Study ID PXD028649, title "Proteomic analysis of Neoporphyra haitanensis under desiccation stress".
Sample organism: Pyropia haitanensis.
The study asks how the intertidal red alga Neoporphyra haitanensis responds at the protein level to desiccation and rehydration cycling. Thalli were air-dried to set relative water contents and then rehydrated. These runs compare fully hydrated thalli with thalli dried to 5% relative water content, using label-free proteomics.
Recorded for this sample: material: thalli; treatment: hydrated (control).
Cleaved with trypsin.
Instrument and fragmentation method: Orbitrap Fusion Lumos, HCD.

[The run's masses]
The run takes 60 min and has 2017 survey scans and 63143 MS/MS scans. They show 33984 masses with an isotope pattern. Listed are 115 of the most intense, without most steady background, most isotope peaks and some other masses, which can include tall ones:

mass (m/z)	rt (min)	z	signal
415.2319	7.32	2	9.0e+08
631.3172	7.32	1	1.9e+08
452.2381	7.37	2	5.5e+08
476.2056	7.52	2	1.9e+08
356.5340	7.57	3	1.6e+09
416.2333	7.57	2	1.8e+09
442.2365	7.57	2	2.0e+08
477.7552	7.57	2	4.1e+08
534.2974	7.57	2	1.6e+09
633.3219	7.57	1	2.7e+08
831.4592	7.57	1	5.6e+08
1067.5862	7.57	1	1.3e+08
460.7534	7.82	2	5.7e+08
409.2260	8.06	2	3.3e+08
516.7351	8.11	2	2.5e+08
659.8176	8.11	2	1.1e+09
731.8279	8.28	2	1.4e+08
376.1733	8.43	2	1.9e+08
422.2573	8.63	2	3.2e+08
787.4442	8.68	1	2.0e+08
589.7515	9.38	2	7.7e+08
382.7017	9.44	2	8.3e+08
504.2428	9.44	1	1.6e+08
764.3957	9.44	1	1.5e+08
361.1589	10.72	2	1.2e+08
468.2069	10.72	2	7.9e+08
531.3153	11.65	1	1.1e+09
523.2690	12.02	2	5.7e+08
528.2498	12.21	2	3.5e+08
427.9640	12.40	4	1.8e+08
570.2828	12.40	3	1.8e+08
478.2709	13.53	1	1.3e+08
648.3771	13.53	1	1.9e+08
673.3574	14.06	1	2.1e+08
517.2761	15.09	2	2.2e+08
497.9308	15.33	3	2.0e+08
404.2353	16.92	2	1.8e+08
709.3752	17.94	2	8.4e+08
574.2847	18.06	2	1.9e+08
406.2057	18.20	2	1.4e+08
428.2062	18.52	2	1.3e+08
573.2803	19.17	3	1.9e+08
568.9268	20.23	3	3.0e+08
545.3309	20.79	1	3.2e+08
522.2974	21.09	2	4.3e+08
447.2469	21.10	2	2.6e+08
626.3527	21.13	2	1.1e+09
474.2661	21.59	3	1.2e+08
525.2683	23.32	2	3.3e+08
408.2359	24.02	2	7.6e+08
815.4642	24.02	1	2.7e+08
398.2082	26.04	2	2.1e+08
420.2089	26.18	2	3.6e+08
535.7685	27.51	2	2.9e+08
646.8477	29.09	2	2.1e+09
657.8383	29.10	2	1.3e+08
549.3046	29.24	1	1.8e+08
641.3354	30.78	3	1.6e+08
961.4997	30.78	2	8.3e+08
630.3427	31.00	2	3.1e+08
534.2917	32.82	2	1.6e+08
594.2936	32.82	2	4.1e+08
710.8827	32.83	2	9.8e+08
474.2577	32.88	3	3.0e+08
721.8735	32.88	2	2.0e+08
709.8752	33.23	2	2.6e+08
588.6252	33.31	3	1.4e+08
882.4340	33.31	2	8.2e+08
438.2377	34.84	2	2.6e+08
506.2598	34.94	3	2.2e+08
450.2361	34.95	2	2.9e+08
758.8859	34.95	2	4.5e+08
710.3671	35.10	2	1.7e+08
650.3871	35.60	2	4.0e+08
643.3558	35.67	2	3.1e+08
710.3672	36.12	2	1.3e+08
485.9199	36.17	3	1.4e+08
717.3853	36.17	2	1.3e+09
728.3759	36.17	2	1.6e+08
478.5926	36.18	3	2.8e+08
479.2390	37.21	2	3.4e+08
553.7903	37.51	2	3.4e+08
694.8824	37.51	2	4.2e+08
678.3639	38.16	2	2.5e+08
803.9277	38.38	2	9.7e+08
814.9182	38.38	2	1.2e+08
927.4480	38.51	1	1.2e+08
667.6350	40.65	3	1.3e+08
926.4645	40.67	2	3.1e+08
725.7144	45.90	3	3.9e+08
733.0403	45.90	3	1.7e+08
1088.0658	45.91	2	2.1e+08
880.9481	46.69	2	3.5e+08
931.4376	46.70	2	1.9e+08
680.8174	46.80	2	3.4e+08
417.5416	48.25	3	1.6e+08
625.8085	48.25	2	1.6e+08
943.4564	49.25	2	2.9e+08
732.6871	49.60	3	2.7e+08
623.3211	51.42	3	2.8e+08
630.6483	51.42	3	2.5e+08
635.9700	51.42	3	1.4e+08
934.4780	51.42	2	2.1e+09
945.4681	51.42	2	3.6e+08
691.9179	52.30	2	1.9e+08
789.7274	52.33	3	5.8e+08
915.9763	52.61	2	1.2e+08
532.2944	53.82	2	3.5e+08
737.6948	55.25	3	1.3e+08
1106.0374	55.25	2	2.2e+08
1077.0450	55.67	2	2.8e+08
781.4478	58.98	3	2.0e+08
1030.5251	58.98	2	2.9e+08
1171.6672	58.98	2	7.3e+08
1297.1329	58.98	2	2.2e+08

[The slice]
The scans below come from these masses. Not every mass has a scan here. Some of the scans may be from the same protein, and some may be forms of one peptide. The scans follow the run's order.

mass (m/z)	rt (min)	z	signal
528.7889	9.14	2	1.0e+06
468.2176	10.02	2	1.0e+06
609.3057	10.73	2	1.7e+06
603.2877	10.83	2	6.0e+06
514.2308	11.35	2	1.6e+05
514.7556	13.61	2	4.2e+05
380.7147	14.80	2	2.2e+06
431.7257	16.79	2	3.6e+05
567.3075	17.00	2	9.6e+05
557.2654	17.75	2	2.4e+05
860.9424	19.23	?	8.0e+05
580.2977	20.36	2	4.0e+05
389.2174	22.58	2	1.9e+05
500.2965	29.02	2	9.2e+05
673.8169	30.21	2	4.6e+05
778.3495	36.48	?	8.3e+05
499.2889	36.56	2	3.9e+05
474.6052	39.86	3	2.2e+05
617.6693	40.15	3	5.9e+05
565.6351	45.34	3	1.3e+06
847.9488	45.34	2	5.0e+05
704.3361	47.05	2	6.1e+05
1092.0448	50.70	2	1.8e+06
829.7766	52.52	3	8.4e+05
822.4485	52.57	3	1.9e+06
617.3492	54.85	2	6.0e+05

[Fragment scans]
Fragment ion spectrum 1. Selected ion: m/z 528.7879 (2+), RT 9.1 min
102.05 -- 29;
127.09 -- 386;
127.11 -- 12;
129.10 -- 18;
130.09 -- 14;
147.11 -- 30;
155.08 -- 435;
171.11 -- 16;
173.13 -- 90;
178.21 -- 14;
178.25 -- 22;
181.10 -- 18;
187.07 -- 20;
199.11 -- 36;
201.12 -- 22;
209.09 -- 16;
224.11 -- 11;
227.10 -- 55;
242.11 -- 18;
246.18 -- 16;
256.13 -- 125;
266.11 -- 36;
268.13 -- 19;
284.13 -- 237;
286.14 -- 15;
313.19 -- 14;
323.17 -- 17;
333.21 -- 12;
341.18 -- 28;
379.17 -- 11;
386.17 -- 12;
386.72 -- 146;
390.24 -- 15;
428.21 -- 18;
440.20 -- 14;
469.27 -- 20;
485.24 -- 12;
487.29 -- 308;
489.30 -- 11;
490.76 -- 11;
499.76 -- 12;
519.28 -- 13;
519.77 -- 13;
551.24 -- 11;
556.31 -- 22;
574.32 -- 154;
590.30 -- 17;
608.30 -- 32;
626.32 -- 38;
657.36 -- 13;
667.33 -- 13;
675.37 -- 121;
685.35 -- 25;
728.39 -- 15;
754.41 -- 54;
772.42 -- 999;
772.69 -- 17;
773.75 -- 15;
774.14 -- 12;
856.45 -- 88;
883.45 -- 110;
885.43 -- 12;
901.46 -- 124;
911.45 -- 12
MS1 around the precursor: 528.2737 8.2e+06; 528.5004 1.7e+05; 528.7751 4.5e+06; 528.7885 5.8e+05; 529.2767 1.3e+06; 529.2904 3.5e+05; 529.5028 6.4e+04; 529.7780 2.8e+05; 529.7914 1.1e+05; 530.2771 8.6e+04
Proposed peptide: TVGAQEVQPK - 90%
Assigned peaks:
102.05 -- 29 immonium E;
127.09 -- 386 none;
127.11 -- 12 none;
129.10 -- 18 y1-H2O+;
130.09 -- 14 y1-NH3+;
147.11 -- 30 y1+;
155.08 -- 435 none;
171.11 -- 16 none;
173.13 -- 90 a2+;
178.21 -- 14 none;
178.25 -- 22 none;
181.10 -- 18 none;
187.07 -- 20 none;
199.11 -- 36 none;
201.12 -- 22 b2+;
209.09 -- 16 none;
224.11 -- 11 none;
227.10 -- 55 none;
242.11 -- 18 none;
246.18 -- 16 none;
256.13 -- 125 none;
266.11 -- 36 none;
268.13 -- 19 none;
284.13 -- 237 none;
286.14 -- 15 none;
313.19 -- 14 none;
323.17 -- 17 none;
333.21 -- 12 none;
341.18 -- 28 none;
379.17 -- 11 none;
386.17 -- 12 none;
386.72 -- 146 none;
390.24 -- 15 none;
428.21 -- 18 none;
440.20 -- 14 none;
469.27 -- 20 none;
485.24 -- 12 none;
487.29 -- 308 none;
489.30 -- 11 none;
490.76 -- 11 none;
499.76 -- 12 none;
519.28 -- 13 none;
519.77 -- 13 none;
551.24 -- 11 none;
556.31 -- 22 none;
574.32 -- 154 none;
590.30 -- 17 none;
608.30 -- 32 none;
626.32 -- 38 none;
657.36 -- 13 a7+;
667.33 -- 13 none;
675.37 -- 121 none;
685.35 -- 25 b7+;
728.39 -- 15 y6+;
754.41 -- 54 none;
772.42 -- 999 none;
772.69 -- 17 none;
773.75 -- 15 none;
774.14 -- 12 none;
856.45 -- 88 y8+;
883.45 -- 110 none;
885.43 -- 12 none;
901.46 -- 124 none;
911.45 -- 12 none

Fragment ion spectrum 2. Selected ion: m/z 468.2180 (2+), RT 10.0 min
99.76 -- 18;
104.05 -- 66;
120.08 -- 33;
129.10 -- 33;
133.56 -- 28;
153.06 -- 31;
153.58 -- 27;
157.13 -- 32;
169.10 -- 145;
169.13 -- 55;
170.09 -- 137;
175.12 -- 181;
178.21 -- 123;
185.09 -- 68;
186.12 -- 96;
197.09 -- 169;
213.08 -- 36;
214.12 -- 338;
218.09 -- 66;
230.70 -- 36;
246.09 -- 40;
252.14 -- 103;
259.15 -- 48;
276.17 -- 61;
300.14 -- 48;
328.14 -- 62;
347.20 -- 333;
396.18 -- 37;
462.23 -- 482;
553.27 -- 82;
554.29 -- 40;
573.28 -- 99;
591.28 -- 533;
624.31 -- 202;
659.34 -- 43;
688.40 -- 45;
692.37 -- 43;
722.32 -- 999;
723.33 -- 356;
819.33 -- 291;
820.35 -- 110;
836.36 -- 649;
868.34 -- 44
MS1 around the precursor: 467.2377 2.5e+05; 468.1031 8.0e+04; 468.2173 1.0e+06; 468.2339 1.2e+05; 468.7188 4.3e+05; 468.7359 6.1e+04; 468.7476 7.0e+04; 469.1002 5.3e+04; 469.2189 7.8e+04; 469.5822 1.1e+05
Proposed peptide: VNMEDATR - 99%
Assigned peaks:
99.76 -- 18 none;
104.05 -- 66 immonium M;
120.08 -- 33 none;
129.10 -- 33 none;
133.56 -- 28 none;
153.06 -- 31 none;
153.58 -- 27 none;
157.13 -- 32 none;
169.10 -- 145 none;
169.13 -- 55 none;
170.09 -- 137 none;
175.12 -- 181 y1+;
178.21 -- 123 none;
185.09 -- 68 none;
186.12 -- 96 a2+;
197.09 -- 169 b2-NH3+;
213.08 -- 36 none;
214.12 -- 338 b2+;
218.09 -- 66 int(NM-CO);
230.70 -- 36 none;
246.09 -- 40 int(NM);
252.14 -- 103 none;
259.15 -- 48 none;
276.17 -- 61 y2+;
300.14 -- 48 none;
328.14 -- 62 none;
347.20 -- 333 y3+;
396.18 -- 37 none;
462.23 -- 482 y4+;
553.27 -- 82 none;
554.29 -- 40 none;
573.28 -- 99 none;
591.28 -- 533 y5+;
624.31 -- 202 none;
659.34 -- 43 none;
688.40 -- 45 none;
692.37 -- 43 none;
722.32 -- 999 y6+;
723.33 -- 356 none;
819.33 -- 291 y7-NH3+;
820.35 -- 110 none;
836.36 -- 649 y7+;
868.34 -- 44 none

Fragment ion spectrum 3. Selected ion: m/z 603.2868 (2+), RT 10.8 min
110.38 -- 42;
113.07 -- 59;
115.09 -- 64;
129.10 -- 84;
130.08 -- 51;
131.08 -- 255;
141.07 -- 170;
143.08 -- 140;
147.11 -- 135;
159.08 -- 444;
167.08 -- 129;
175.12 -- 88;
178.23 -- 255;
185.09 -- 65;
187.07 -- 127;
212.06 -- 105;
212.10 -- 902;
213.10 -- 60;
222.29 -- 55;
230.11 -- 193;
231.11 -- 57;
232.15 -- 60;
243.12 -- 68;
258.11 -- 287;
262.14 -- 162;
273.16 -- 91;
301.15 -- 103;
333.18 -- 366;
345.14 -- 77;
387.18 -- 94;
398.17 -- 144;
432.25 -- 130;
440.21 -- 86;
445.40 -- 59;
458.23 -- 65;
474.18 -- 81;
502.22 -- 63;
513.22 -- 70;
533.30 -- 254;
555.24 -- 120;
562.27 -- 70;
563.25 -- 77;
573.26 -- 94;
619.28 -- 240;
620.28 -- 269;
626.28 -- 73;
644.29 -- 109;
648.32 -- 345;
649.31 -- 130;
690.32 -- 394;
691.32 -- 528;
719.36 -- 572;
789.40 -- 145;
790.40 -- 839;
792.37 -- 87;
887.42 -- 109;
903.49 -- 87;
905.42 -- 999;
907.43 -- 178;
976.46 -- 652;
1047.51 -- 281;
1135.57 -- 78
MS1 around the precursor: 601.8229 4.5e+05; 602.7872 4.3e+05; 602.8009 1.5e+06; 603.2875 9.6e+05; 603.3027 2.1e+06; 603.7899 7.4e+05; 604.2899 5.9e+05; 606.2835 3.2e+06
Proposed peptide: ASAADAADTVADK - 99%
Assigned peaks:
110.38 -- 42 none;
113.07 -- 59 none;
115.09 -- 64 int(AA-CO);
129.10 -- 84 y1-H2O+;
130.08 -- 51 none;
131.08 -- 255 a2+;
141.07 -- 170 b2-H2O+;
143.08 -- 140 int(AA);
147.11 -- 135 y1+;
159.08 -- 444 b2+;
167.08 -- 129 none;
175.12 -- 88 none;
178.23 -- 255 none;
185.09 -- 65 none;
187.07 -- 127 int(AD);
212.06 -- 105 none;
212.10 -- 902 b3-H2O+;
213.10 -- 60 b3-H2O+ 13C;
222.29 -- 55 none;
230.11 -- 193 b3+;
231.11 -- 57 none;
232.15 -- 60 none;
243.12 -- 68 none;
258.11 -- 287 int(AAD);
262.14 -- 162 y2+;
273.16 -- 91 a4+;
301.15 -- 103 b4+;
333.18 -- 366 y3+;
345.14 -- 77 none;
387.18 -- 94 y8-NH3++;
398.17 -- 144 b5-H2O+;
432.25 -- 130 y4+;
440.21 -- 86 none;
445.40 -- 59 none;
458.23 -- 65 none;
474.18 -- 81 none;
502.22 -- 63 none;
513.22 -- 70 none;
533.30 -- 254 y5+;
555.24 -- 120 none;
562.27 -- 70 none;
563.25 -- 77 none;
573.26 -- 94 none;
619.28 -- 240 none;
620.28 -- 269 none;
626.28 -- 73 none;
644.29 -- 109 none;
648.32 -- 345 y6+;
649.31 -- 130 none;
690.32 -- 394 none;
691.32 -- 528 none;
719.36 -- 572 y7+;
789.40 -- 145 none;
790.40 -- 839 y8+;
792.37 -- 87 none;
887.42 -- 109 y9-H2O+;
903.49 -- 87 none;
905.42 -- 999 y9+;
907.43 -- 178 none;
976.46 -- 652 y10+;
1047.51 -- 281 y11+;
1135.57 -- 78 none

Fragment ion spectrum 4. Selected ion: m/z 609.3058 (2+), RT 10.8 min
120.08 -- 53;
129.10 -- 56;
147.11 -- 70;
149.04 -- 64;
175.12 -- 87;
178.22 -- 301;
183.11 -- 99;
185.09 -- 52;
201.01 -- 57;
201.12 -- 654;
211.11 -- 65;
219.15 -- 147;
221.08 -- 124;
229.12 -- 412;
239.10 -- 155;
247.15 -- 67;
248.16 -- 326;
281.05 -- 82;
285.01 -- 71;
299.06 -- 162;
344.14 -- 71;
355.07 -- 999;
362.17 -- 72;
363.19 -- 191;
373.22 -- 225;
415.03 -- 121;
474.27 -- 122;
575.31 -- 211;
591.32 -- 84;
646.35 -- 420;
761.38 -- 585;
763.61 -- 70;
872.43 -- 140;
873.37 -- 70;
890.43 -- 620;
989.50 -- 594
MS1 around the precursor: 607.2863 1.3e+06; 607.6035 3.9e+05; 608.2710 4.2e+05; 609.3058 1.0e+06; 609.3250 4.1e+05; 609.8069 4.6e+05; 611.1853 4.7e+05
Proposed peptide: EVVEDATTPTR - 99%
Assigned peaks:
120.08 -- 53 none;
129.10 -- 56 none;
147.11 -- 70 none;
149.04 -- 64 none;
175.12 -- 87 y1+;
178.22 -- 301 none;
183.11 -- 99 none;
185.09 -- 52 none;
201.01 -- 57 none;
201.12 -- 654 a2+;
211.11 -- 65 b2-H2O+;
219.15 -- 147 none;
221.08 -- 124 none;
229.12 -- 412 b2+;
239.10 -- 155 none;
247.15 -- 67 none;
248.16 -- 326 none;
281.05 -- 82 none;
285.01 -- 71 none;
299.06 -- 162 none;
344.14 -- 71 none;
355.07 -- 999 none;
362.17 -- 72 none;
363.19 -- 191 none;
373.22 -- 225 y3+;
415.03 -- 121 none;
474.27 -- 122 y4+;
575.31 -- 211 y5+;
591.32 -- 84 none;
646.35 -- 420 y6+;
761.38 -- 585 y7+;
763.61 -- 70 none;
872.43 -- 140 none;
873.37 -- 70 none;
890.43 -- 620 y8+;
989.50 -- 594 y9+

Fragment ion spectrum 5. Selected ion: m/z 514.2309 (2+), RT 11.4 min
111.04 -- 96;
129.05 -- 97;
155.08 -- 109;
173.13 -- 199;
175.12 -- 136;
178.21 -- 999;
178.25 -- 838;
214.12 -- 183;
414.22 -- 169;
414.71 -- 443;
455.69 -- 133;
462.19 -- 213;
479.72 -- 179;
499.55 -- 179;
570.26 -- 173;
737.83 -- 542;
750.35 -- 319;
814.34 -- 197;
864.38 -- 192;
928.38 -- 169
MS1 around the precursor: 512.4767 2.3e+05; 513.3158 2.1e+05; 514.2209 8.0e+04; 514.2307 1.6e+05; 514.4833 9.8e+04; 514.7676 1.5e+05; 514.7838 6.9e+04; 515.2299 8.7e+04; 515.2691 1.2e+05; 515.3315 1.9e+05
Proposed peptide: VNDETFM[Oxidation]R - 99%
Assigned peaks:
111.04 -- 96 none;
129.05 -- 97 none;
155.08 -- 109 none;
173.13 -- 199 none;
175.12 -- 136 y1+;
178.21 -- 999 none;
178.25 -- 838 none;
214.12 -- 183 b2+;
414.22 -- 169 none;
414.71 -- 443 none;
455.69 -- 133 y7-H2O++;
462.19 -- 213 none;
479.72 -- 179 none;
499.55 -- 179 none;
570.26 -- 173 y4+;
737.83 -- 542 none;
750.35 -- 319 none;
814.34 -- 197 y6+;
864.38 -- 192 y7-CH4SO+;
928.38 -- 169 y7+

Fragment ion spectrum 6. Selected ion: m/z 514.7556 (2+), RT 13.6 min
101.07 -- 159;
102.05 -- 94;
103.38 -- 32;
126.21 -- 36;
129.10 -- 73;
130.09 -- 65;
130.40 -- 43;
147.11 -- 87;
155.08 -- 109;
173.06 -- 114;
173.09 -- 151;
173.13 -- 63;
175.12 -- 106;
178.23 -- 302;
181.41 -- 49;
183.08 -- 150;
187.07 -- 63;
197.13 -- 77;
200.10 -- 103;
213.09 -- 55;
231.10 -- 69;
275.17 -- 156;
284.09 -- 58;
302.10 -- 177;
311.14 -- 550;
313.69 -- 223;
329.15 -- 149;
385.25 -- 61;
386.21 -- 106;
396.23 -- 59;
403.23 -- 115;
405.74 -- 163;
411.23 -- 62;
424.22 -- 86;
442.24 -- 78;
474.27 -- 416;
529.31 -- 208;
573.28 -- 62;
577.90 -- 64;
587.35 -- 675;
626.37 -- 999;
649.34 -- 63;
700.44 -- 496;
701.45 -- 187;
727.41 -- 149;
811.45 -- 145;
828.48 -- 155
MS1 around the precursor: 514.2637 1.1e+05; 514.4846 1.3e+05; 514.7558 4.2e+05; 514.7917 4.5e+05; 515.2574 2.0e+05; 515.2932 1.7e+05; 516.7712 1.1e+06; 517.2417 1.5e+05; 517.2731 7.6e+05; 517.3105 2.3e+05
Proposed peptide: DGETPGSPLR - 90%
Assigned peaks:
101.07 -- 159 none;
102.05 -- 94 immonium E;
103.38 -- 32 none;
126.21 -- 36 none;
129.10 -- 73 none;
130.09 -- 65 none;
130.40 -- 43 none;
147.11 -- 87 none;
155.08 -- 109 none;
173.06 -- 114 b2+;
173.09 -- 151 none;
173.13 -- 63 none;
175.12 -- 106 y1+;
178.23 -- 302 none;
181.41 -- 49 none;
183.08 -- 150 none;
187.07 -- 63 none;
197.13 -- 77 none;
200.10 -- 103 none;
213.09 -- 55 none;
231.10 -- 69 none;
275.17 -- 156 none;
284.09 -- 58 b3-H2O+;
302.10 -- 177 b3+;
311.14 -- 550 none;
313.69 -- 223 y6++;
329.15 -- 149 none;
385.25 -- 61 y3+;
386.21 -- 106 none;
396.23 -- 59 none;
403.23 -- 115 none;
405.74 -- 163 none;
411.23 -- 62 none;
424.22 -- 86 none;
442.24 -- 78 none;
474.27 -- 416 none;
529.31 -- 208 y5+;
573.28 -- 62 none;
577.90 -- 64 none;
587.35 -- 675 none;
626.37 -- 999 y6+;
649.34 -- 63 none;
700.44 -- 496 none;
701.45 -- 187 none;
727.41 -- 149 y7+;
811.45 -- 145 none;
828.48 -- 155 none

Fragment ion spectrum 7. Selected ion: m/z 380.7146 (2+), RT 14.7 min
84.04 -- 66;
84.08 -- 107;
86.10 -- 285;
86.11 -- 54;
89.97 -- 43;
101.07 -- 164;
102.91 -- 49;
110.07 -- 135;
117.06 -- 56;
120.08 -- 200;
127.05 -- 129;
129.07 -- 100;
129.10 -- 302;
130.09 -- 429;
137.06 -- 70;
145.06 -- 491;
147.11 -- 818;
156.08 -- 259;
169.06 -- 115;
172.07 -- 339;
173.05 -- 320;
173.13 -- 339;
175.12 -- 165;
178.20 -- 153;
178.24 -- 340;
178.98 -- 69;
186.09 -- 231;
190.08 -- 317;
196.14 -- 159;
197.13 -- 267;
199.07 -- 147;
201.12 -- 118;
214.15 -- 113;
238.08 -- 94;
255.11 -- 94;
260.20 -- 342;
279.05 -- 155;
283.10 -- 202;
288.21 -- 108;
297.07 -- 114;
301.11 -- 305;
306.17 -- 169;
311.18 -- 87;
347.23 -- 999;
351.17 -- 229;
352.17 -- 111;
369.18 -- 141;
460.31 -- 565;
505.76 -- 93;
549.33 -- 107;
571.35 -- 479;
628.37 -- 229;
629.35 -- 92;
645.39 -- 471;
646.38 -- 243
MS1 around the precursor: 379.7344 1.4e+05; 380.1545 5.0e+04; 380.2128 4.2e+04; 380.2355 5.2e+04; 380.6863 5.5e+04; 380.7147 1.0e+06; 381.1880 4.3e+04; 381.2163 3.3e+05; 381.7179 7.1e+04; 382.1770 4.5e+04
Proposed peptide: NGEVTIK - 60% or anything else - 40%
Assigned peaks:
84.04 -- 66 immonium E-H2O;
84.08 -- 107 immonium K-NH3;
86.10 -- 285 immonium L/I;
86.11 -- 54 none;
89.97 -- 43 none;
101.07 -- 164 none;
102.91 -- 49 none;
110.07 -- 135 none;
117.06 -- 56 none;
120.08 -- 200 none;
127.05 -- 129 none;
129.07 -- 100 none;
129.10 -- 302 y1-H2O+;
130.09 -- 429 y1-NH3+;
137.06 -- 70 none;
145.06 -- 491 none;
147.11 -- 818 y1+;
156.08 -- 259 none;
169.06 -- 115 none;
172.07 -- 339 b2+;
173.05 -- 320 none;
173.13 -- 339 none;
175.12 -- 165 none;
178.20 -- 153 none;
178.24 -- 340 none;
178.98 -- 69 none;
186.09 -- 231 none;
190.08 -- 317 none;
196.14 -- 159 none;
197.13 -- 267 none;
199.07 -- 147 none;
201.12 -- 118 none;
214.15 -- 113 none;
238.08 -- 94 none;
255.11 -- 94 none;
260.20 -- 342 y2+;
279.05 -- 155 none;
283.10 -- 202 b3-H2O+;
288.21 -- 108 none;
297.07 -- 114 none;
301.11 -- 305 b3+;
306.17 -- 169 none;
311.18 -- 87 none;
347.23 -- 999 none;
351.17 -- 229 none;
352.17 -- 111 none;
369.18 -- 141 none;
460.31 -- 565 y4+;
505.76 -- 93 none;
549.33 -- 107 none;
571.35 -- 479 y5-H2O+;
628.37 -- 229 y6-H2O+;
629.35 -- 92 y6-NH3+;
645.39 -- 471 none;
646.38 -- 243 y6+

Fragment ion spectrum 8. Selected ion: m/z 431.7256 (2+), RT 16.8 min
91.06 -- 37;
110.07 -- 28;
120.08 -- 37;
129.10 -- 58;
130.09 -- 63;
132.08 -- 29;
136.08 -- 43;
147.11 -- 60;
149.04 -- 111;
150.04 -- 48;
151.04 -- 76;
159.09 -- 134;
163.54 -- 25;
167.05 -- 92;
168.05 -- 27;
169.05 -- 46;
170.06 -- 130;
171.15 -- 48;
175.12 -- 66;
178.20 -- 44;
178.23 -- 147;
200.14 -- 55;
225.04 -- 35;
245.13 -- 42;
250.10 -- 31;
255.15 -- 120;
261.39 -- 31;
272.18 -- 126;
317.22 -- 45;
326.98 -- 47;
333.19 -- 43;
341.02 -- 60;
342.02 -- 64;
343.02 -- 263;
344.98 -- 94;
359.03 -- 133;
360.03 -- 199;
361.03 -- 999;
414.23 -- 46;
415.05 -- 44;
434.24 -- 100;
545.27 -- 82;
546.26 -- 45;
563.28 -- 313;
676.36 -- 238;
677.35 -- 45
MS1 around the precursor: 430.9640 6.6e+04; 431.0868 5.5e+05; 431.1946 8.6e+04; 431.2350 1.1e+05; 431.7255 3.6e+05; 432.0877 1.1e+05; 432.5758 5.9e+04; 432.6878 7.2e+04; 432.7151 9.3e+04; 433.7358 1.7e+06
Proposed peptide: WLETASR - 95%
Assigned peaks:
91.06 -- 37 none;
110.07 -- 28 none;
120.08 -- 37 none;
129.10 -- 58 none;
130.09 -- 63 none;
132.08 -- 29 none;
136.08 -- 43 none;
147.11 -- 60 none;
149.04 -- 111 none;
150.04 -- 48 none;
151.04 -- 76 none;
159.09 -- 134 immonium W;
163.54 -- 25 none;
167.05 -- 92 none;
168.05 -- 27 none;
169.05 -- 46 none;
170.06 -- 130 none;
171.15 -- 48 none;
175.12 -- 66 y1+;
178.20 -- 44 none;
178.23 -- 147 none;
200.14 -- 55 none;
225.04 -- 35 none;
245.13 -- 42 y2-NH3+;
250.10 -- 31 none;
255.15 -- 120 none;
261.39 -- 31 none;
272.18 -- 126 a2+;
317.22 -- 45 none;
326.98 -- 47 none;
333.19 -- 43 y3+;
341.02 -- 60 none;
342.02 -- 64 none;
343.02 -- 263 none;
344.98 -- 94 none;
359.03 -- 133 none;
360.03 -- 199 none;
361.03 -- 999 none;
414.23 -- 46 none;
415.05 -- 44 none;
434.24 -- 100 y4+;
545.27 -- 82 y5-H2O+;
546.26 -- 45 y5-NH3+;
563.28 -- 313 y5+;
676.36 -- 238 y6+;
677.35 -- 45 none

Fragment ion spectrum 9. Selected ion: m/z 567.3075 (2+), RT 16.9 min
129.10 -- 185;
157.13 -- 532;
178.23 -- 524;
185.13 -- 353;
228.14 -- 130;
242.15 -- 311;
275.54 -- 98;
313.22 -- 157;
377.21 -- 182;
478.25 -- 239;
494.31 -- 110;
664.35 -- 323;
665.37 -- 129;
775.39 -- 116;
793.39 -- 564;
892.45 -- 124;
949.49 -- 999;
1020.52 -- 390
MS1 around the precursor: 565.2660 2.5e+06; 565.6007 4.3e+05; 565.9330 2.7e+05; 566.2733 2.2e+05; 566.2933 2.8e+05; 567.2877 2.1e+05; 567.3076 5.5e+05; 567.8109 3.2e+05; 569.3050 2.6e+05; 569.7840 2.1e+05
Proposed peptide: LAGVESVTSE[Methyl]K - 85% or anything else - 15%
Assigned peaks:
129.10 -- 185 y1-H2O+;
157.13 -- 532 a2+;
178.23 -- 524 none;
185.13 -- 353 b2+;
228.14 -- 130 int(AGV);
242.15 -- 311 b3+;
275.54 -- 98 none;
313.22 -- 157 none;
377.21 -- 182 y3+;
478.25 -- 239 y4+;
494.31 -- 110 none;
664.35 -- 323 y6+;
665.37 -- 129 none;
775.39 -- 116 y7-H2O+;
793.39 -- 564 y7+;
892.45 -- 124 y8+;
949.49 -- 999 y9+;
1020.52 -- 390 y10+

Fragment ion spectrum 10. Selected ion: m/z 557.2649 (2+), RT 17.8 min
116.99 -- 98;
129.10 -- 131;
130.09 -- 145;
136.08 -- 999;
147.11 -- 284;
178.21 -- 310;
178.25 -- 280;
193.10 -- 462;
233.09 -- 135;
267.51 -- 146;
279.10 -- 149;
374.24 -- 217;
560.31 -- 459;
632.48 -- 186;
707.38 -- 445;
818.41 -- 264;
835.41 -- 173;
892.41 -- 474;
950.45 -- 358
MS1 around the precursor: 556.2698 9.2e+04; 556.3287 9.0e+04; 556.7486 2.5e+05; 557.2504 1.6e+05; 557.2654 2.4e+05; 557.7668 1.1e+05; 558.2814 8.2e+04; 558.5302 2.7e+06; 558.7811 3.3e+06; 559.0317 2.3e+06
Proposed peptide: YDQFGEAGVK - 99%
Assigned peaks:
116.99 -- 98 none;
129.10 -- 131 none;
130.09 -- 145 y1-NH3+;
136.08 -- 999 immonium Y;
147.11 -- 284 y1+;
178.21 -- 310 none;
178.25 -- 280 none;
193.10 -- 462 none;
233.09 -- 135 none;
267.51 -- 146 none;
279.10 -- 149 b2+;
374.24 -- 217 y4+;
560.31 -- 459 y6+;
632.48 -- 186 none;
707.38 -- 445 y7+;
818.41 -- 264 y8-NH3+;
835.41 -- 173 none;
892.41 -- 474 none;
950.45 -- 358 y9+

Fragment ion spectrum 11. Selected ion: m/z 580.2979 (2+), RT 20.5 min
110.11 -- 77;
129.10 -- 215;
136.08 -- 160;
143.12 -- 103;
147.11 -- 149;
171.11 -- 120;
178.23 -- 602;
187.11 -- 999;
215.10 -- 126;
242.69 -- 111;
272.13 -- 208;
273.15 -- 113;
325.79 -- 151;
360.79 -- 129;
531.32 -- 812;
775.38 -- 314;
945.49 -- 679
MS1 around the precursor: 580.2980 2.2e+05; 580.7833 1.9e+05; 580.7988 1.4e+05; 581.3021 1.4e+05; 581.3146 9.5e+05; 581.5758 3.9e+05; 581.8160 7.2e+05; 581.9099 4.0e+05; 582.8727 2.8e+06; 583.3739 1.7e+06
Proposed peptide: DVGLEDPSTVK - 99%
Assigned peaks:
110.11 -- 77 none;
129.10 -- 215 y1-H2O+;
136.08 -- 160 none;
143.12 -- 103 int(GL-CO);
147.11 -- 149 y1+;
171.11 -- 120 int(GL);
178.23 -- 602 none;
187.11 -- 999 a2+;
215.10 -- 126 b2+;
242.69 -- 111 none;
272.13 -- 208 b3+;
273.15 -- 113 none;
325.79 -- 151 none;
360.79 -- 129 none;
531.32 -- 812 y5+;
775.38 -- 314 y7+;
945.49 -- 679 y9+

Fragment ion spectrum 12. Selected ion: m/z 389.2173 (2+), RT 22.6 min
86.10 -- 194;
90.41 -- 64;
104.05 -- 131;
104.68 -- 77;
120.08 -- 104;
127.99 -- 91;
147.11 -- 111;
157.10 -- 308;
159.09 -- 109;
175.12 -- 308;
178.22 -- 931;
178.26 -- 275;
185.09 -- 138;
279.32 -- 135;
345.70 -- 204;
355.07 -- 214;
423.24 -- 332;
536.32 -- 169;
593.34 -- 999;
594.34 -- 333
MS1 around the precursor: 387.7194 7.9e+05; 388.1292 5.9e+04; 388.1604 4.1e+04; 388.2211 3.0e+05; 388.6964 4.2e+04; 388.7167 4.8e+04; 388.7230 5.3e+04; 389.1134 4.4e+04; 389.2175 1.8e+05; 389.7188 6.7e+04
Proposed peptide: SPGLFTR - 98%
Assigned peaks:
86.10 -- 194 immonium L/I;
90.41 -- 64 none;
104.05 -- 131 none;
104.68 -- 77 none;
120.08 -- 104 immonium F;
127.99 -- 91 none;
147.11 -- 111 none;
157.10 -- 308 a2+;
159.09 -- 109 none;
175.12 -- 308 y1+;
178.22 -- 931 none;
178.26 -- 275 none;
185.09 -- 138 b2+;
279.32 -- 135 none;
345.70 -- 204 y6++;
355.07 -- 214 none;
423.24 -- 332 y3+;
536.32 -- 169 y4+;
593.34 -- 999 y5+;
594.34 -- 333 none

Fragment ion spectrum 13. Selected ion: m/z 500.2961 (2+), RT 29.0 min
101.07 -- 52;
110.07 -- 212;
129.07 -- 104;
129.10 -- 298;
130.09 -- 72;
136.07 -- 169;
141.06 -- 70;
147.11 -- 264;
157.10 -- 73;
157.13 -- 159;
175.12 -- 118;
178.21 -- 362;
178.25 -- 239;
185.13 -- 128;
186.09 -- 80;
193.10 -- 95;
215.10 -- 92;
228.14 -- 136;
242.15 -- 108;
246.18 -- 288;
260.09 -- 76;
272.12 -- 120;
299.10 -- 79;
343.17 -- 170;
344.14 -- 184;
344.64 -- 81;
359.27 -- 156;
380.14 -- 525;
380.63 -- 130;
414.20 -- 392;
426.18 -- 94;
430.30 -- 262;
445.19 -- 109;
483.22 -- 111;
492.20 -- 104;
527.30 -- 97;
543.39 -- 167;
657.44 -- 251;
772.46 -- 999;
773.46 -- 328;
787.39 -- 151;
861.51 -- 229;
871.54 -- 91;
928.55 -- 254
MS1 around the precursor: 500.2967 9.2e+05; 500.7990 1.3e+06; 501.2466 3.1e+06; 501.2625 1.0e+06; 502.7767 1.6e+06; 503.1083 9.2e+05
Proposed peptide: AGVDNLAVIK - 99%
Assigned peaks:
101.07 -- 52 a2+;
110.07 -- 212 none;
129.07 -- 104 b2+;
129.10 -- 298 y1-H2O+;
130.09 -- 72 y1-NH3+;
136.07 -- 169 none;
141.06 -- 70 none;
147.11 -- 264 y1+;
157.10 -- 73 none;
157.13 -- 159 none;
175.12 -- 118 none;
178.21 -- 362 none;
178.25 -- 239 none;
185.13 -- 128 none;
186.09 -- 80 none;
193.10 -- 95 none;
215.10 -- 92 none;
228.14 -- 136 b3+;
242.15 -- 108 none;
246.18 -- 288 none;
260.09 -- 76 none;
272.12 -- 120 none;
299.10 -- 79 none;
343.17 -- 170 none;
344.14 -- 184 none;
344.64 -- 81 none;
359.27 -- 156 y3+;
380.14 -- 525 none;
380.63 -- 130 none;
414.20 -- 392 int(DNLA);
426.18 -- 94 none;
430.30 -- 262 y4+;
445.19 -- 109 none;
483.22 -- 111 none;
492.20 -- 104 none;
527.30 -- 97 none;
543.39 -- 167 y5+;
657.44 -- 251 y6+;
772.46 -- 999 y7+;
773.46 -- 328 none;
787.39 -- 151 none;
861.51 -- 229 none;
871.54 -- 91 y8+;
928.55 -- 254 y9+

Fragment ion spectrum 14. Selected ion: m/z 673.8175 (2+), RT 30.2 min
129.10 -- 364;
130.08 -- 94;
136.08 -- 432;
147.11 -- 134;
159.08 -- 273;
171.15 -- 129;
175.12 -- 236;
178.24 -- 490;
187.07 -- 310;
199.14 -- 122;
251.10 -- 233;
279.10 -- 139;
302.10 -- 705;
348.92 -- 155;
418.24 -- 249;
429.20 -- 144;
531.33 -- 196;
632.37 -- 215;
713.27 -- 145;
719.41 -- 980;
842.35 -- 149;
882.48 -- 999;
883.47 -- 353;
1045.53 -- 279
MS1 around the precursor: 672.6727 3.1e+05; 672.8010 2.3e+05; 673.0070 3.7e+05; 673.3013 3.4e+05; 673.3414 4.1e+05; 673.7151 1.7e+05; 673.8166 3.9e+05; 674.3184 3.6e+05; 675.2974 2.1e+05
Proposed peptide: DADYYSTLGVSR - 99%
Assigned peaks:
129.10 -- 364 none;
130.08 -- 94 none;
136.08 -- 432 immonium Y;
147.11 -- 134 none;
159.08 -- 273 a2+;
171.15 -- 129 none;
175.12 -- 236 y1+;
178.24 -- 490 none;
187.07 -- 310 b2+;
199.14 -- 122 none;
251.10 -- 233 int(YS);
279.10 -- 139 int(DY);
302.10 -- 705 b3+;
348.92 -- 155 none;
418.24 -- 249 y4+;
429.20 -- 144 none;
531.33 -- 196 y5+;
632.37 -- 215 y6+;
713.27 -- 145 none;
719.41 -- 980 y7+;
842.35 -- 149 none;
882.48 -- 999 y8+;
883.47 -- 353 none;
1045.53 -- 279 y9+

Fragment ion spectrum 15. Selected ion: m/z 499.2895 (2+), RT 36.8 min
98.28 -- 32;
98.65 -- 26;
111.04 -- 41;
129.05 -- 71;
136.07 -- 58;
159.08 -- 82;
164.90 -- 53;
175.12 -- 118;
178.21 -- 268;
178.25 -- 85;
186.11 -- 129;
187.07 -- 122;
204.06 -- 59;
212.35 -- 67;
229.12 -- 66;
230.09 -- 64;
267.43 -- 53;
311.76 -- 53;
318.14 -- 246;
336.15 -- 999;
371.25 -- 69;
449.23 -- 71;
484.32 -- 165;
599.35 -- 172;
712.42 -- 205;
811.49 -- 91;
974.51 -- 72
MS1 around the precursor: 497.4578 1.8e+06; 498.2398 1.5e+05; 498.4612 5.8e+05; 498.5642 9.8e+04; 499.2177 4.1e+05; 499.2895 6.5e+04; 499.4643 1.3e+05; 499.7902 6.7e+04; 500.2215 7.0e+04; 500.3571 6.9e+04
Proposed peptide: GEVLDLPVR - 55% or DAVLDVPLR - 40%
Assigned peaks (first sequence):
98.28 -- 32 none;
98.65 -- 26 none;
111.04 -- 41 none;
129.05 -- 71 none;
136.07 -- 58 none;
159.08 -- 82 a2+;
164.90 -- 53 none;
175.12 -- 118 y1+;
178.21 -- 268 none;
178.25 -- 85 none;
186.11 -- 129 none;
187.07 -- 122 b2+;
204.06 -- 59 none;
212.35 -- 67 none;
229.12 -- 66 none;
230.09 -- 64 none;
267.43 -- 53 none;
311.76 -- 53 none;
318.14 -- 246 none;
336.15 -- 999 none;
371.25 -- 69 none;
449.23 -- 71 none;
484.32 -- 165 y4+;
599.35 -- 172 y5+;
712.42 -- 205 y6+;
811.49 -- 91 y7+;
974.51 -- 72 none

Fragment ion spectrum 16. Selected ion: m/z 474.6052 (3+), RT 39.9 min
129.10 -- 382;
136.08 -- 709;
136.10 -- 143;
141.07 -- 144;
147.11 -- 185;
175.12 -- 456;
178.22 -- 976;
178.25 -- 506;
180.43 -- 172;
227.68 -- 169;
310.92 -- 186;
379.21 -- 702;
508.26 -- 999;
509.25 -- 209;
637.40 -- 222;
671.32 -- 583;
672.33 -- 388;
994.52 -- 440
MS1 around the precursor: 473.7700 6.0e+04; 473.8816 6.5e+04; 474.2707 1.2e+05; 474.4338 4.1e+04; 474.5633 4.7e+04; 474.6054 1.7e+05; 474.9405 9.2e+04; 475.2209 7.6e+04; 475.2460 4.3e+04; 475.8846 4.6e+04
Proposed peptide: ANLKPLLYEGFR isolated at M+1 - 99%
Assigned peaks:
129.10 -- 382 none;
136.08 -- 709 immonium Y;
136.10 -- 143 none;
141.07 -- 144 none;
147.11 -- 185 none;
175.12 -- 456 y1+;
178.22 -- 976 none;
178.25 -- 506 none;
180.43 -- 172 none;
227.68 -- 169 none;
310.92 -- 186 none;
379.21 -- 702 y3+;
508.26 -- 999 y4+;
509.25 -- 209 none;
637.40 -- 222 b6+;
671.32 -- 583 y5+;
672.33 -- 388 none;
994.52 -- 440 y8+

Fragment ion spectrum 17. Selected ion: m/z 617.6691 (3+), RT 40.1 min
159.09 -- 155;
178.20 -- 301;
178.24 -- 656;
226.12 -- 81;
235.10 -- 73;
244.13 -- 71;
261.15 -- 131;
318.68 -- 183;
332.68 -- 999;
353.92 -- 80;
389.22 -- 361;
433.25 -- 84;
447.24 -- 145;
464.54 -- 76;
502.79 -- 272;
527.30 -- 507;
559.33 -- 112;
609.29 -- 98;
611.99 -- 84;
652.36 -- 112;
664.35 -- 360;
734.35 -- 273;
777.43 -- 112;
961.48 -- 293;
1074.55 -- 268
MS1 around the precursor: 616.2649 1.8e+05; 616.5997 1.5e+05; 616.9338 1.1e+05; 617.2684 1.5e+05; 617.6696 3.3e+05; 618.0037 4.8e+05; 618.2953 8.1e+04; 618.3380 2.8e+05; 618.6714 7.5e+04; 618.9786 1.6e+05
Proposed peptide: RVDGVHLINLGETWNK - 99%
Assigned peaks:
159.09 -- 155 immonium W;
178.20 -- 301 none;
178.24 -- 656 none;
226.12 -- 81 none;
235.10 -- 73 none;
244.13 -- 71 y2-NH3+;
261.15 -- 131 y2+;
318.68 -- 183 none;
332.68 -- 999 b6++;
353.92 -- 80 none;
389.22 -- 361 b7++;
433.25 -- 84 none;
447.24 -- 145 y3+;
464.54 -- 76 none;
502.79 -- 272 b9++;
527.30 -- 507 b5+;
559.33 -- 112 b10++;
609.29 -- 98 none;
611.99 -- 84 precursor-NH3+++;
652.36 -- 112 b12++;
664.35 -- 360 b6+;
734.35 -- 273 y6+;
777.43 -- 112 none;
961.48 -- 293 y8+;
1074.55 -- 268 y9+

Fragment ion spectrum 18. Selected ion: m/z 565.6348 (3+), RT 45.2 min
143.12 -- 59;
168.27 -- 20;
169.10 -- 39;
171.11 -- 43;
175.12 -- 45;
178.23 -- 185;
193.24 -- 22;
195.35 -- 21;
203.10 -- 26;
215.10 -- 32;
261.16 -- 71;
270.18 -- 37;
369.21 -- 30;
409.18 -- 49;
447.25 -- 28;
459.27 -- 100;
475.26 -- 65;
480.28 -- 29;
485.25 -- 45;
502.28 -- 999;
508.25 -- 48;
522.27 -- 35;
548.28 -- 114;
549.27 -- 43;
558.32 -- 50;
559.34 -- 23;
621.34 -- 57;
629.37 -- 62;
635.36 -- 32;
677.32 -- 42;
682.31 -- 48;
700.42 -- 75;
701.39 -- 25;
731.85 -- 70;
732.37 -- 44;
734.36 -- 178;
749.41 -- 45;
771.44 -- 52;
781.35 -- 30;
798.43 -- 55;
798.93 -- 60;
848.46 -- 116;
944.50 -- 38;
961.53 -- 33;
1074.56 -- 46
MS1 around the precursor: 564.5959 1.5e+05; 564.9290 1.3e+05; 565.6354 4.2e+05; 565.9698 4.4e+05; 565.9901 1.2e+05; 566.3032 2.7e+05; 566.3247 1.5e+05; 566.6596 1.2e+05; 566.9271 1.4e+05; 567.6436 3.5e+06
Compared with scan 17, the neutral mass is about 156.10 Da lighter. Recurring here: scan 17's y2+ and y9+. Moved by the same mass: scan 17's b6+ to 508.25 (b5+ here).
Proposed peptide: VDGVHLINLGETWNK - 99%
Assigned peaks:
143.12 -- 59 none;
168.27 -- 20 none;
169.10 -- 39 none;
171.11 -- 43 none;
175.12 -- 45 none;
178.23 -- 185 none;
193.24 -- 22 none;
195.35 -- 21 none;
203.10 -- 26 none;
215.10 -- 32 b2+;
261.16 -- 71 y2+;
270.18 -- 37 none;
369.21 -- 30 none;
409.18 -- 49 none;
447.25 -- 28 none;
459.27 -- 100 none;
475.26 -- 65 y12+++;
480.28 -- 29 none;
485.25 -- 45 none;
502.28 -- 999 none;
508.25 -- 48 b5+;
522.27 -- 35 none;
548.28 -- 114 y4+;
549.27 -- 43 none;
558.32 -- 50 none;
559.34 -- 23 none;
621.34 -- 57 b6+;
629.37 -- 62 none;
635.36 -- 32 none;
677.32 -- 42 y5+;
682.31 -- 48 none;
700.42 -- 75 none;
701.39 -- 25 none;
731.85 -- 70 none;
732.37 -- 44 none;
734.36 -- 178 none;
749.41 -- 45 none;
771.44 -- 52 none;
781.35 -- 30 none;
798.43 -- 55 none;
798.93 -- 60 none;
848.46 -- 116 b8+;
944.50 -- 38 none;
961.53 -- 33 b9+;
1074.56 -- 46 y9+

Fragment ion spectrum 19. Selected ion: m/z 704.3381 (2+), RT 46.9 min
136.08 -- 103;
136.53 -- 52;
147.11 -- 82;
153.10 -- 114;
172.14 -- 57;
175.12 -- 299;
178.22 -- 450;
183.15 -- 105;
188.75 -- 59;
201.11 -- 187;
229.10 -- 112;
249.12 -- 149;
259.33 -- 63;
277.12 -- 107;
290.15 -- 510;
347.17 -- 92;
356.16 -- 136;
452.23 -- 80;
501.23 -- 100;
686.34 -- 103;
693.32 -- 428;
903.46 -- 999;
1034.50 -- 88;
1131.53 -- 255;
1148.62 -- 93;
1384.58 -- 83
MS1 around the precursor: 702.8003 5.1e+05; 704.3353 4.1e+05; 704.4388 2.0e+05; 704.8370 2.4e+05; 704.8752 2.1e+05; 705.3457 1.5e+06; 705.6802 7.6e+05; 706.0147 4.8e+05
Proposed peptide: EFPMPLPEYER - 85% or anything else - 15%
Assigned peaks:
136.08 -- 103 immonium Y;
136.53 -- 52 none;
147.11 -- 82 none;
153.10 -- 114 none;
172.14 -- 57 none;
175.12 -- 299 y1+;
178.22 -- 450 none;
183.15 -- 105 none;
188.75 -- 59 none;
201.11 -- 187 int(PM-CO);
229.10 -- 112 int(PM);
249.12 -- 149 a2+;
259.33 -- 63 none;
277.12 -- 107 b2+;
290.15 -- 510 none;
347.17 -- 92 y5++;
356.16 -- 136 b3-H2O+;
452.23 -- 80 y7++;
501.23 -- 100 none;
686.34 -- 103 none;
693.32 -- 428 y5+;
903.46 -- 999 y7+;
1034.50 -- 88 y8+;
1131.53 -- 255 y9+;
1148.62 -- 93 none;
1384.58 -- 83 none

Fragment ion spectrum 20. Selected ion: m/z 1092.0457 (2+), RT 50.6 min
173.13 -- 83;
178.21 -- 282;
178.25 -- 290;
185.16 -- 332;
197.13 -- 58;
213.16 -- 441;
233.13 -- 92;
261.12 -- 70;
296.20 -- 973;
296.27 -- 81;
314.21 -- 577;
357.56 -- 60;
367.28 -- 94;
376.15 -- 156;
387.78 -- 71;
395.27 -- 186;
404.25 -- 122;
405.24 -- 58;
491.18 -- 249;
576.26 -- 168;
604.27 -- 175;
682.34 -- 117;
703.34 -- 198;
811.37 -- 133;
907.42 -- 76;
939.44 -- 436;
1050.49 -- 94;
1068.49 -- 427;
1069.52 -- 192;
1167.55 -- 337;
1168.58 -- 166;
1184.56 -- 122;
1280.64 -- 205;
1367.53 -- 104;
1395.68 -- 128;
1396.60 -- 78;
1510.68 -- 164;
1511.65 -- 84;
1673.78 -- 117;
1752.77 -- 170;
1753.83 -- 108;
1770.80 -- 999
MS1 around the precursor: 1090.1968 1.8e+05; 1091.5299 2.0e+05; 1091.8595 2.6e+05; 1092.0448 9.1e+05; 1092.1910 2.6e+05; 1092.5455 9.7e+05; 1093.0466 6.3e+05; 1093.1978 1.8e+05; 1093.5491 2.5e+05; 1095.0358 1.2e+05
Proposed peptide: unknown

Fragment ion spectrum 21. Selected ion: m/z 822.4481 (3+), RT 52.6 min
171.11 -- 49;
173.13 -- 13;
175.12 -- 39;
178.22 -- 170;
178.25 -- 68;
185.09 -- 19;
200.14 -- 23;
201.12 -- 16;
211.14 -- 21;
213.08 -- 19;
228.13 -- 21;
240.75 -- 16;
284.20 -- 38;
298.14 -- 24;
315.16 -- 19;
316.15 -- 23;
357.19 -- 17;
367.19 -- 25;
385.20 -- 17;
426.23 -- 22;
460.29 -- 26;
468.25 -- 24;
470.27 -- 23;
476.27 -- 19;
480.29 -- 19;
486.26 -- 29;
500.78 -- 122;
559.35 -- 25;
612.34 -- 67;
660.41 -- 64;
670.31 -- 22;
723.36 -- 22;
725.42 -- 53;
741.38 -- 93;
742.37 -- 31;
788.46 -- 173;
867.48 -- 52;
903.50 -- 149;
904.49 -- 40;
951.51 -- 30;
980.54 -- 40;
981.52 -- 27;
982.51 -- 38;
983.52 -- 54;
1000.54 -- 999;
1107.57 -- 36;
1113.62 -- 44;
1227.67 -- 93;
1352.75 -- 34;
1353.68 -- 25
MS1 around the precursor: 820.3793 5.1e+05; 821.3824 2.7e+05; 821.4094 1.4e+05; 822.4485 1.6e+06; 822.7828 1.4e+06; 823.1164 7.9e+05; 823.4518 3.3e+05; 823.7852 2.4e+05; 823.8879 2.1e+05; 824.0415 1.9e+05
Proposed peptide: AVLSDPSAPLSSINIPDGATVSVVR - 99%
Assigned peaks:
171.11 -- 49 b2+;
173.13 -- 13 none;
175.12 -- 39 y1+;
178.22 -- 170 none;
178.25 -- 68 none;
185.09 -- 19 int(PS);
200.14 -- 23 none;
201.12 -- 16 none;
211.14 -- 21 none;
213.08 -- 19 none;
228.13 -- 21 int(IN);
240.75 -- 16 none;
284.20 -- 38 b3+;
298.14 -- 24 none;
315.16 -- 19 none;
316.15 -- 23 none;
357.19 -- 17 none;
367.19 -- 25 none;
385.20 -- 17 none;
426.23 -- 22 none;
460.29 -- 26 y4+;
468.25 -- 24 b5-H2O+;
470.27 -- 23 none;
476.27 -- 19 none;
480.29 -- 19 none;
486.26 -- 29 b5+;
500.78 -- 122 y10++;
559.35 -- 25 y5+;
612.34 -- 67 int(PLSSIN);
660.41 -- 64 y6+;
670.31 -- 22 none;
723.36 -- 22 b8-H2O+;
725.42 -- 53 none;
741.38 -- 93 b8+;
742.37 -- 31 none;
788.46 -- 173 y8+;
867.48 -- 52 none;
903.50 -- 149 y9+;
904.49 -- 40 none;
951.51 -- 30 b10+;
980.54 -- 40 none;
981.52 -- 27 y20-H2O++;
982.51 -- 38 none;
983.52 -- 54 y10-NH3+;
1000.54 -- 999 y10+;
1107.57 -- 36 b12-H2O+;
1113.62 -- 44 y11+;
1227.67 -- 93 y12+;
1352.75 -- 34 none;
1353.68 -- 25 none

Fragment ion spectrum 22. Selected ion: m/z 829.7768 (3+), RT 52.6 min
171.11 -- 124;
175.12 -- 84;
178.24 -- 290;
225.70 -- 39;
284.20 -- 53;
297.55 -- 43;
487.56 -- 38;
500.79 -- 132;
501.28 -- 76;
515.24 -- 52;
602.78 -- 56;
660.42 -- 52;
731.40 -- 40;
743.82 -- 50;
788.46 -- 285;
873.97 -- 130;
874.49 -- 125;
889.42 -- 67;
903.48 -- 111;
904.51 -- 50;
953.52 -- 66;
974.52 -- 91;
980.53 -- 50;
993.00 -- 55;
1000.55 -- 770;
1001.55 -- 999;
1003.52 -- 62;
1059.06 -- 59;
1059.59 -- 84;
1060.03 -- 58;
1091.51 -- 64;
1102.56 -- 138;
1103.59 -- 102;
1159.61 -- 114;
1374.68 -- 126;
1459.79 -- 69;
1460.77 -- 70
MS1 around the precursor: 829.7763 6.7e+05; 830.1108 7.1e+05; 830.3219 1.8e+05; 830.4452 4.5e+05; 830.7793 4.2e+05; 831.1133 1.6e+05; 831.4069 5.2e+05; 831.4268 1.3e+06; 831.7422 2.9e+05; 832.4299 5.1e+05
Proposed peptide: unidentified

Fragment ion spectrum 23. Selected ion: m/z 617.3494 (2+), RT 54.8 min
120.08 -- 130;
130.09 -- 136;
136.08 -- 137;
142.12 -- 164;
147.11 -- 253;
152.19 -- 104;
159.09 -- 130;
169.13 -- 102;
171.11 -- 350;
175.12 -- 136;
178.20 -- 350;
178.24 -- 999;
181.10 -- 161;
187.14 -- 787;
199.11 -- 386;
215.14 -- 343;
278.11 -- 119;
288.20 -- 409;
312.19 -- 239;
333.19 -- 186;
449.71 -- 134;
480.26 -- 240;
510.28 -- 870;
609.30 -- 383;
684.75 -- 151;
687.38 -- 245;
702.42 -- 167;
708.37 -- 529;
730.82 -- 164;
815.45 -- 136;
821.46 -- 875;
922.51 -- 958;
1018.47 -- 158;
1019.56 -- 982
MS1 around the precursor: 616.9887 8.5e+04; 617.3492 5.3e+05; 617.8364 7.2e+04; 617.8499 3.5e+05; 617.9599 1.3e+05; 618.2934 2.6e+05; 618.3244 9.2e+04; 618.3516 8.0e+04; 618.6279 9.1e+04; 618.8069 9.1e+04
Proposed peptide: LTPTLVEFWK - 99%
Assigned peaks:
120.08 -- 130 immonium F;
130.09 -- 136 y1-NH3+;
136.08 -- 137 none;
142.12 -- 164 none;
147.11 -- 253 y1+;
152.19 -- 104 none;
159.09 -- 130 immonium W;
169.13 -- 102 none;
171.11 -- 350 int(TP-CO);
175.12 -- 136 none;
178.20 -- 350 none;
178.24 -- 999 none;
181.10 -- 161 int(TP-H2O);
187.14 -- 787 a2+;
199.11 -- 386 int(TP);
215.14 -- 343 b2+;
278.11 -- 119 none;
288.20 -- 409 none;
312.19 -- 239 b3+;
333.19 -- 186 y2+;
449.71 -- 134 none;
480.26 -- 240 y3+;
510.28 -- 870 y8++;
609.30 -- 383 y4+;
684.75 -- 151 none;
687.38 -- 245 int(PTLVEF);
702.42 -- 167 none;
708.37 -- 529 y5+;
730.82 -- 164 none;
815.45 -- 136 none;
821.46 -- 875 y6+;
922.51 -- 958 y7+;
1018.47 -- 158 none;
1019.56 -- 982 y8+

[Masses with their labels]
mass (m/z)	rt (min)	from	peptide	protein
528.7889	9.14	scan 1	TVGAQEVQPK	3-dehydroquinate synthase/O-methyltransferase fusion protein (A0A0U4DL15)
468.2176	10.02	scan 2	VNMEDATR	Uncharacterized protein (A0ACC3C8T5)
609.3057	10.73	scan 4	EVVEDATTPTR	Uncharacterized protein (A0ACC3CAG7)
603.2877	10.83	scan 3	ASAADAADTVADK	Uncharacterized protein (A0ACC3CAG7)
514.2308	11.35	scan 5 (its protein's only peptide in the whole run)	VNDETFM[Oxidation]R	Uncharacterized protein (A0ACC3CD36) (rests on one peptide)
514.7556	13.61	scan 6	DGETPGSPLR	Uncharacterized protein (A0ACC3BM29)
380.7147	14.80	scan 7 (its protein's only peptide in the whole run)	NGEVTIK (uncertain)	Uncharacterized protein (A0ACC3C6H0), if the peptide is right (rests on one peptide)
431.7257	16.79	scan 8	WLETASR	Uncharacterized protein (A0ACC3BMU9)
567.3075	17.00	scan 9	LAGVESVTSE[Methyl]K	Uncharacterized protein (A0ACC3BWQ5)
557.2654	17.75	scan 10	YDQFGEAGVK	Uncharacterized protein (A0ACC3BQ39)
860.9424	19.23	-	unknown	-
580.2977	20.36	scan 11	DVGLEDPSTVK	3-dehydroquinate synthase/O-methyltransferase fusion protein (A0A0U4DL15)
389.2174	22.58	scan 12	SPGLFTR	Uncharacterized protein (A0ACC3BPH6)
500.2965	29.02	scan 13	AGVDNLAVIK	Uncharacterized protein (A0ACC3C1R7)
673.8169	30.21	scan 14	DADYYSTLGVSR	Uncharacterized protein (A0ACC3BQ39)
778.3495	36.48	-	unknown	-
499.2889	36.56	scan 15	GEVLDLPVR (uncertain)	Uncharacterized protein (A0ACC3BM29), if the peptide is right
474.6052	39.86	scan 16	ANLKPLLYEGFR isolated at M+1	Uncharacterized protein (A0ACC3BM29)
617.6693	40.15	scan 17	RVDGVHLINLGETWNK	Uncharacterized protein (A0ACC3BUK1)
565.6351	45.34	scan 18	VDGVHLINLGETWNK	Uncharacterized protein (A0ACC3BUK1)
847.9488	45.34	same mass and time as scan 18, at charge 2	VDGVHLINLGETWNK	Uncharacterized protein (A0ACC3BUK1)
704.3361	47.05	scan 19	EFPMPLPEYER	Uncharacterized protein (A0ACC3C8T5)
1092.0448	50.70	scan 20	unknown	-
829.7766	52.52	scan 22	unknown	-
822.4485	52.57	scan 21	AVLSDPSAPLSSINIPDGATVSVVR	Uncharacterized protein (A0ACC3C8T5)
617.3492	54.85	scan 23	LTPTLVEFWK	Uncharacterized protein (A0ACC3BN28)

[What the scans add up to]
- Scans 1 and 11: 2 peptides of 3-dehydroquinate synthase/O-methyltransferase fusion protein (A0A0U4DL15, Pyropia haitanensis). These scans cover residues 8-17 and 578-588 of its 882 residues.
- Scans 2, 19 and 21: 3 peptides of Uncharacterized protein (I4F81_008869, A0ACC3C8T5, Pyropia yezoensis). These scans cover residues 50-74, 386-396 and 412-419 of its 576 residues.
- Scans 3 and 4: 2 peptides of Uncharacterized protein (I4F81_009487, A0ACC3CAG7, Pyropia yezoensis). These scans cover residues 179-191 and 520-530 of its 587 residues.
- Scans 6 and 16: 2 peptides of Uncharacterized protein (I4F81_001567, A0ACC3BM29, Pyropia yezoensis). These scans cover residues 145-156 and 338-347 of its 623 residues. Scan 15 may belong here too.
- Scans 10 and 14: 2 peptides of Uncharacterized protein (I4F81_002449, A0ACC3BQ39, Pyropia yezoensis). These scans cover residues 77-88 and 139-148 of its 351 residues.
- Scans 17 and 18: 2 peptides of Uncharacterized protein (I4F81_003867, A0ACC3BUK1, Pyropia yezoensis). These scans cover residues 41-56 of its 299 residues.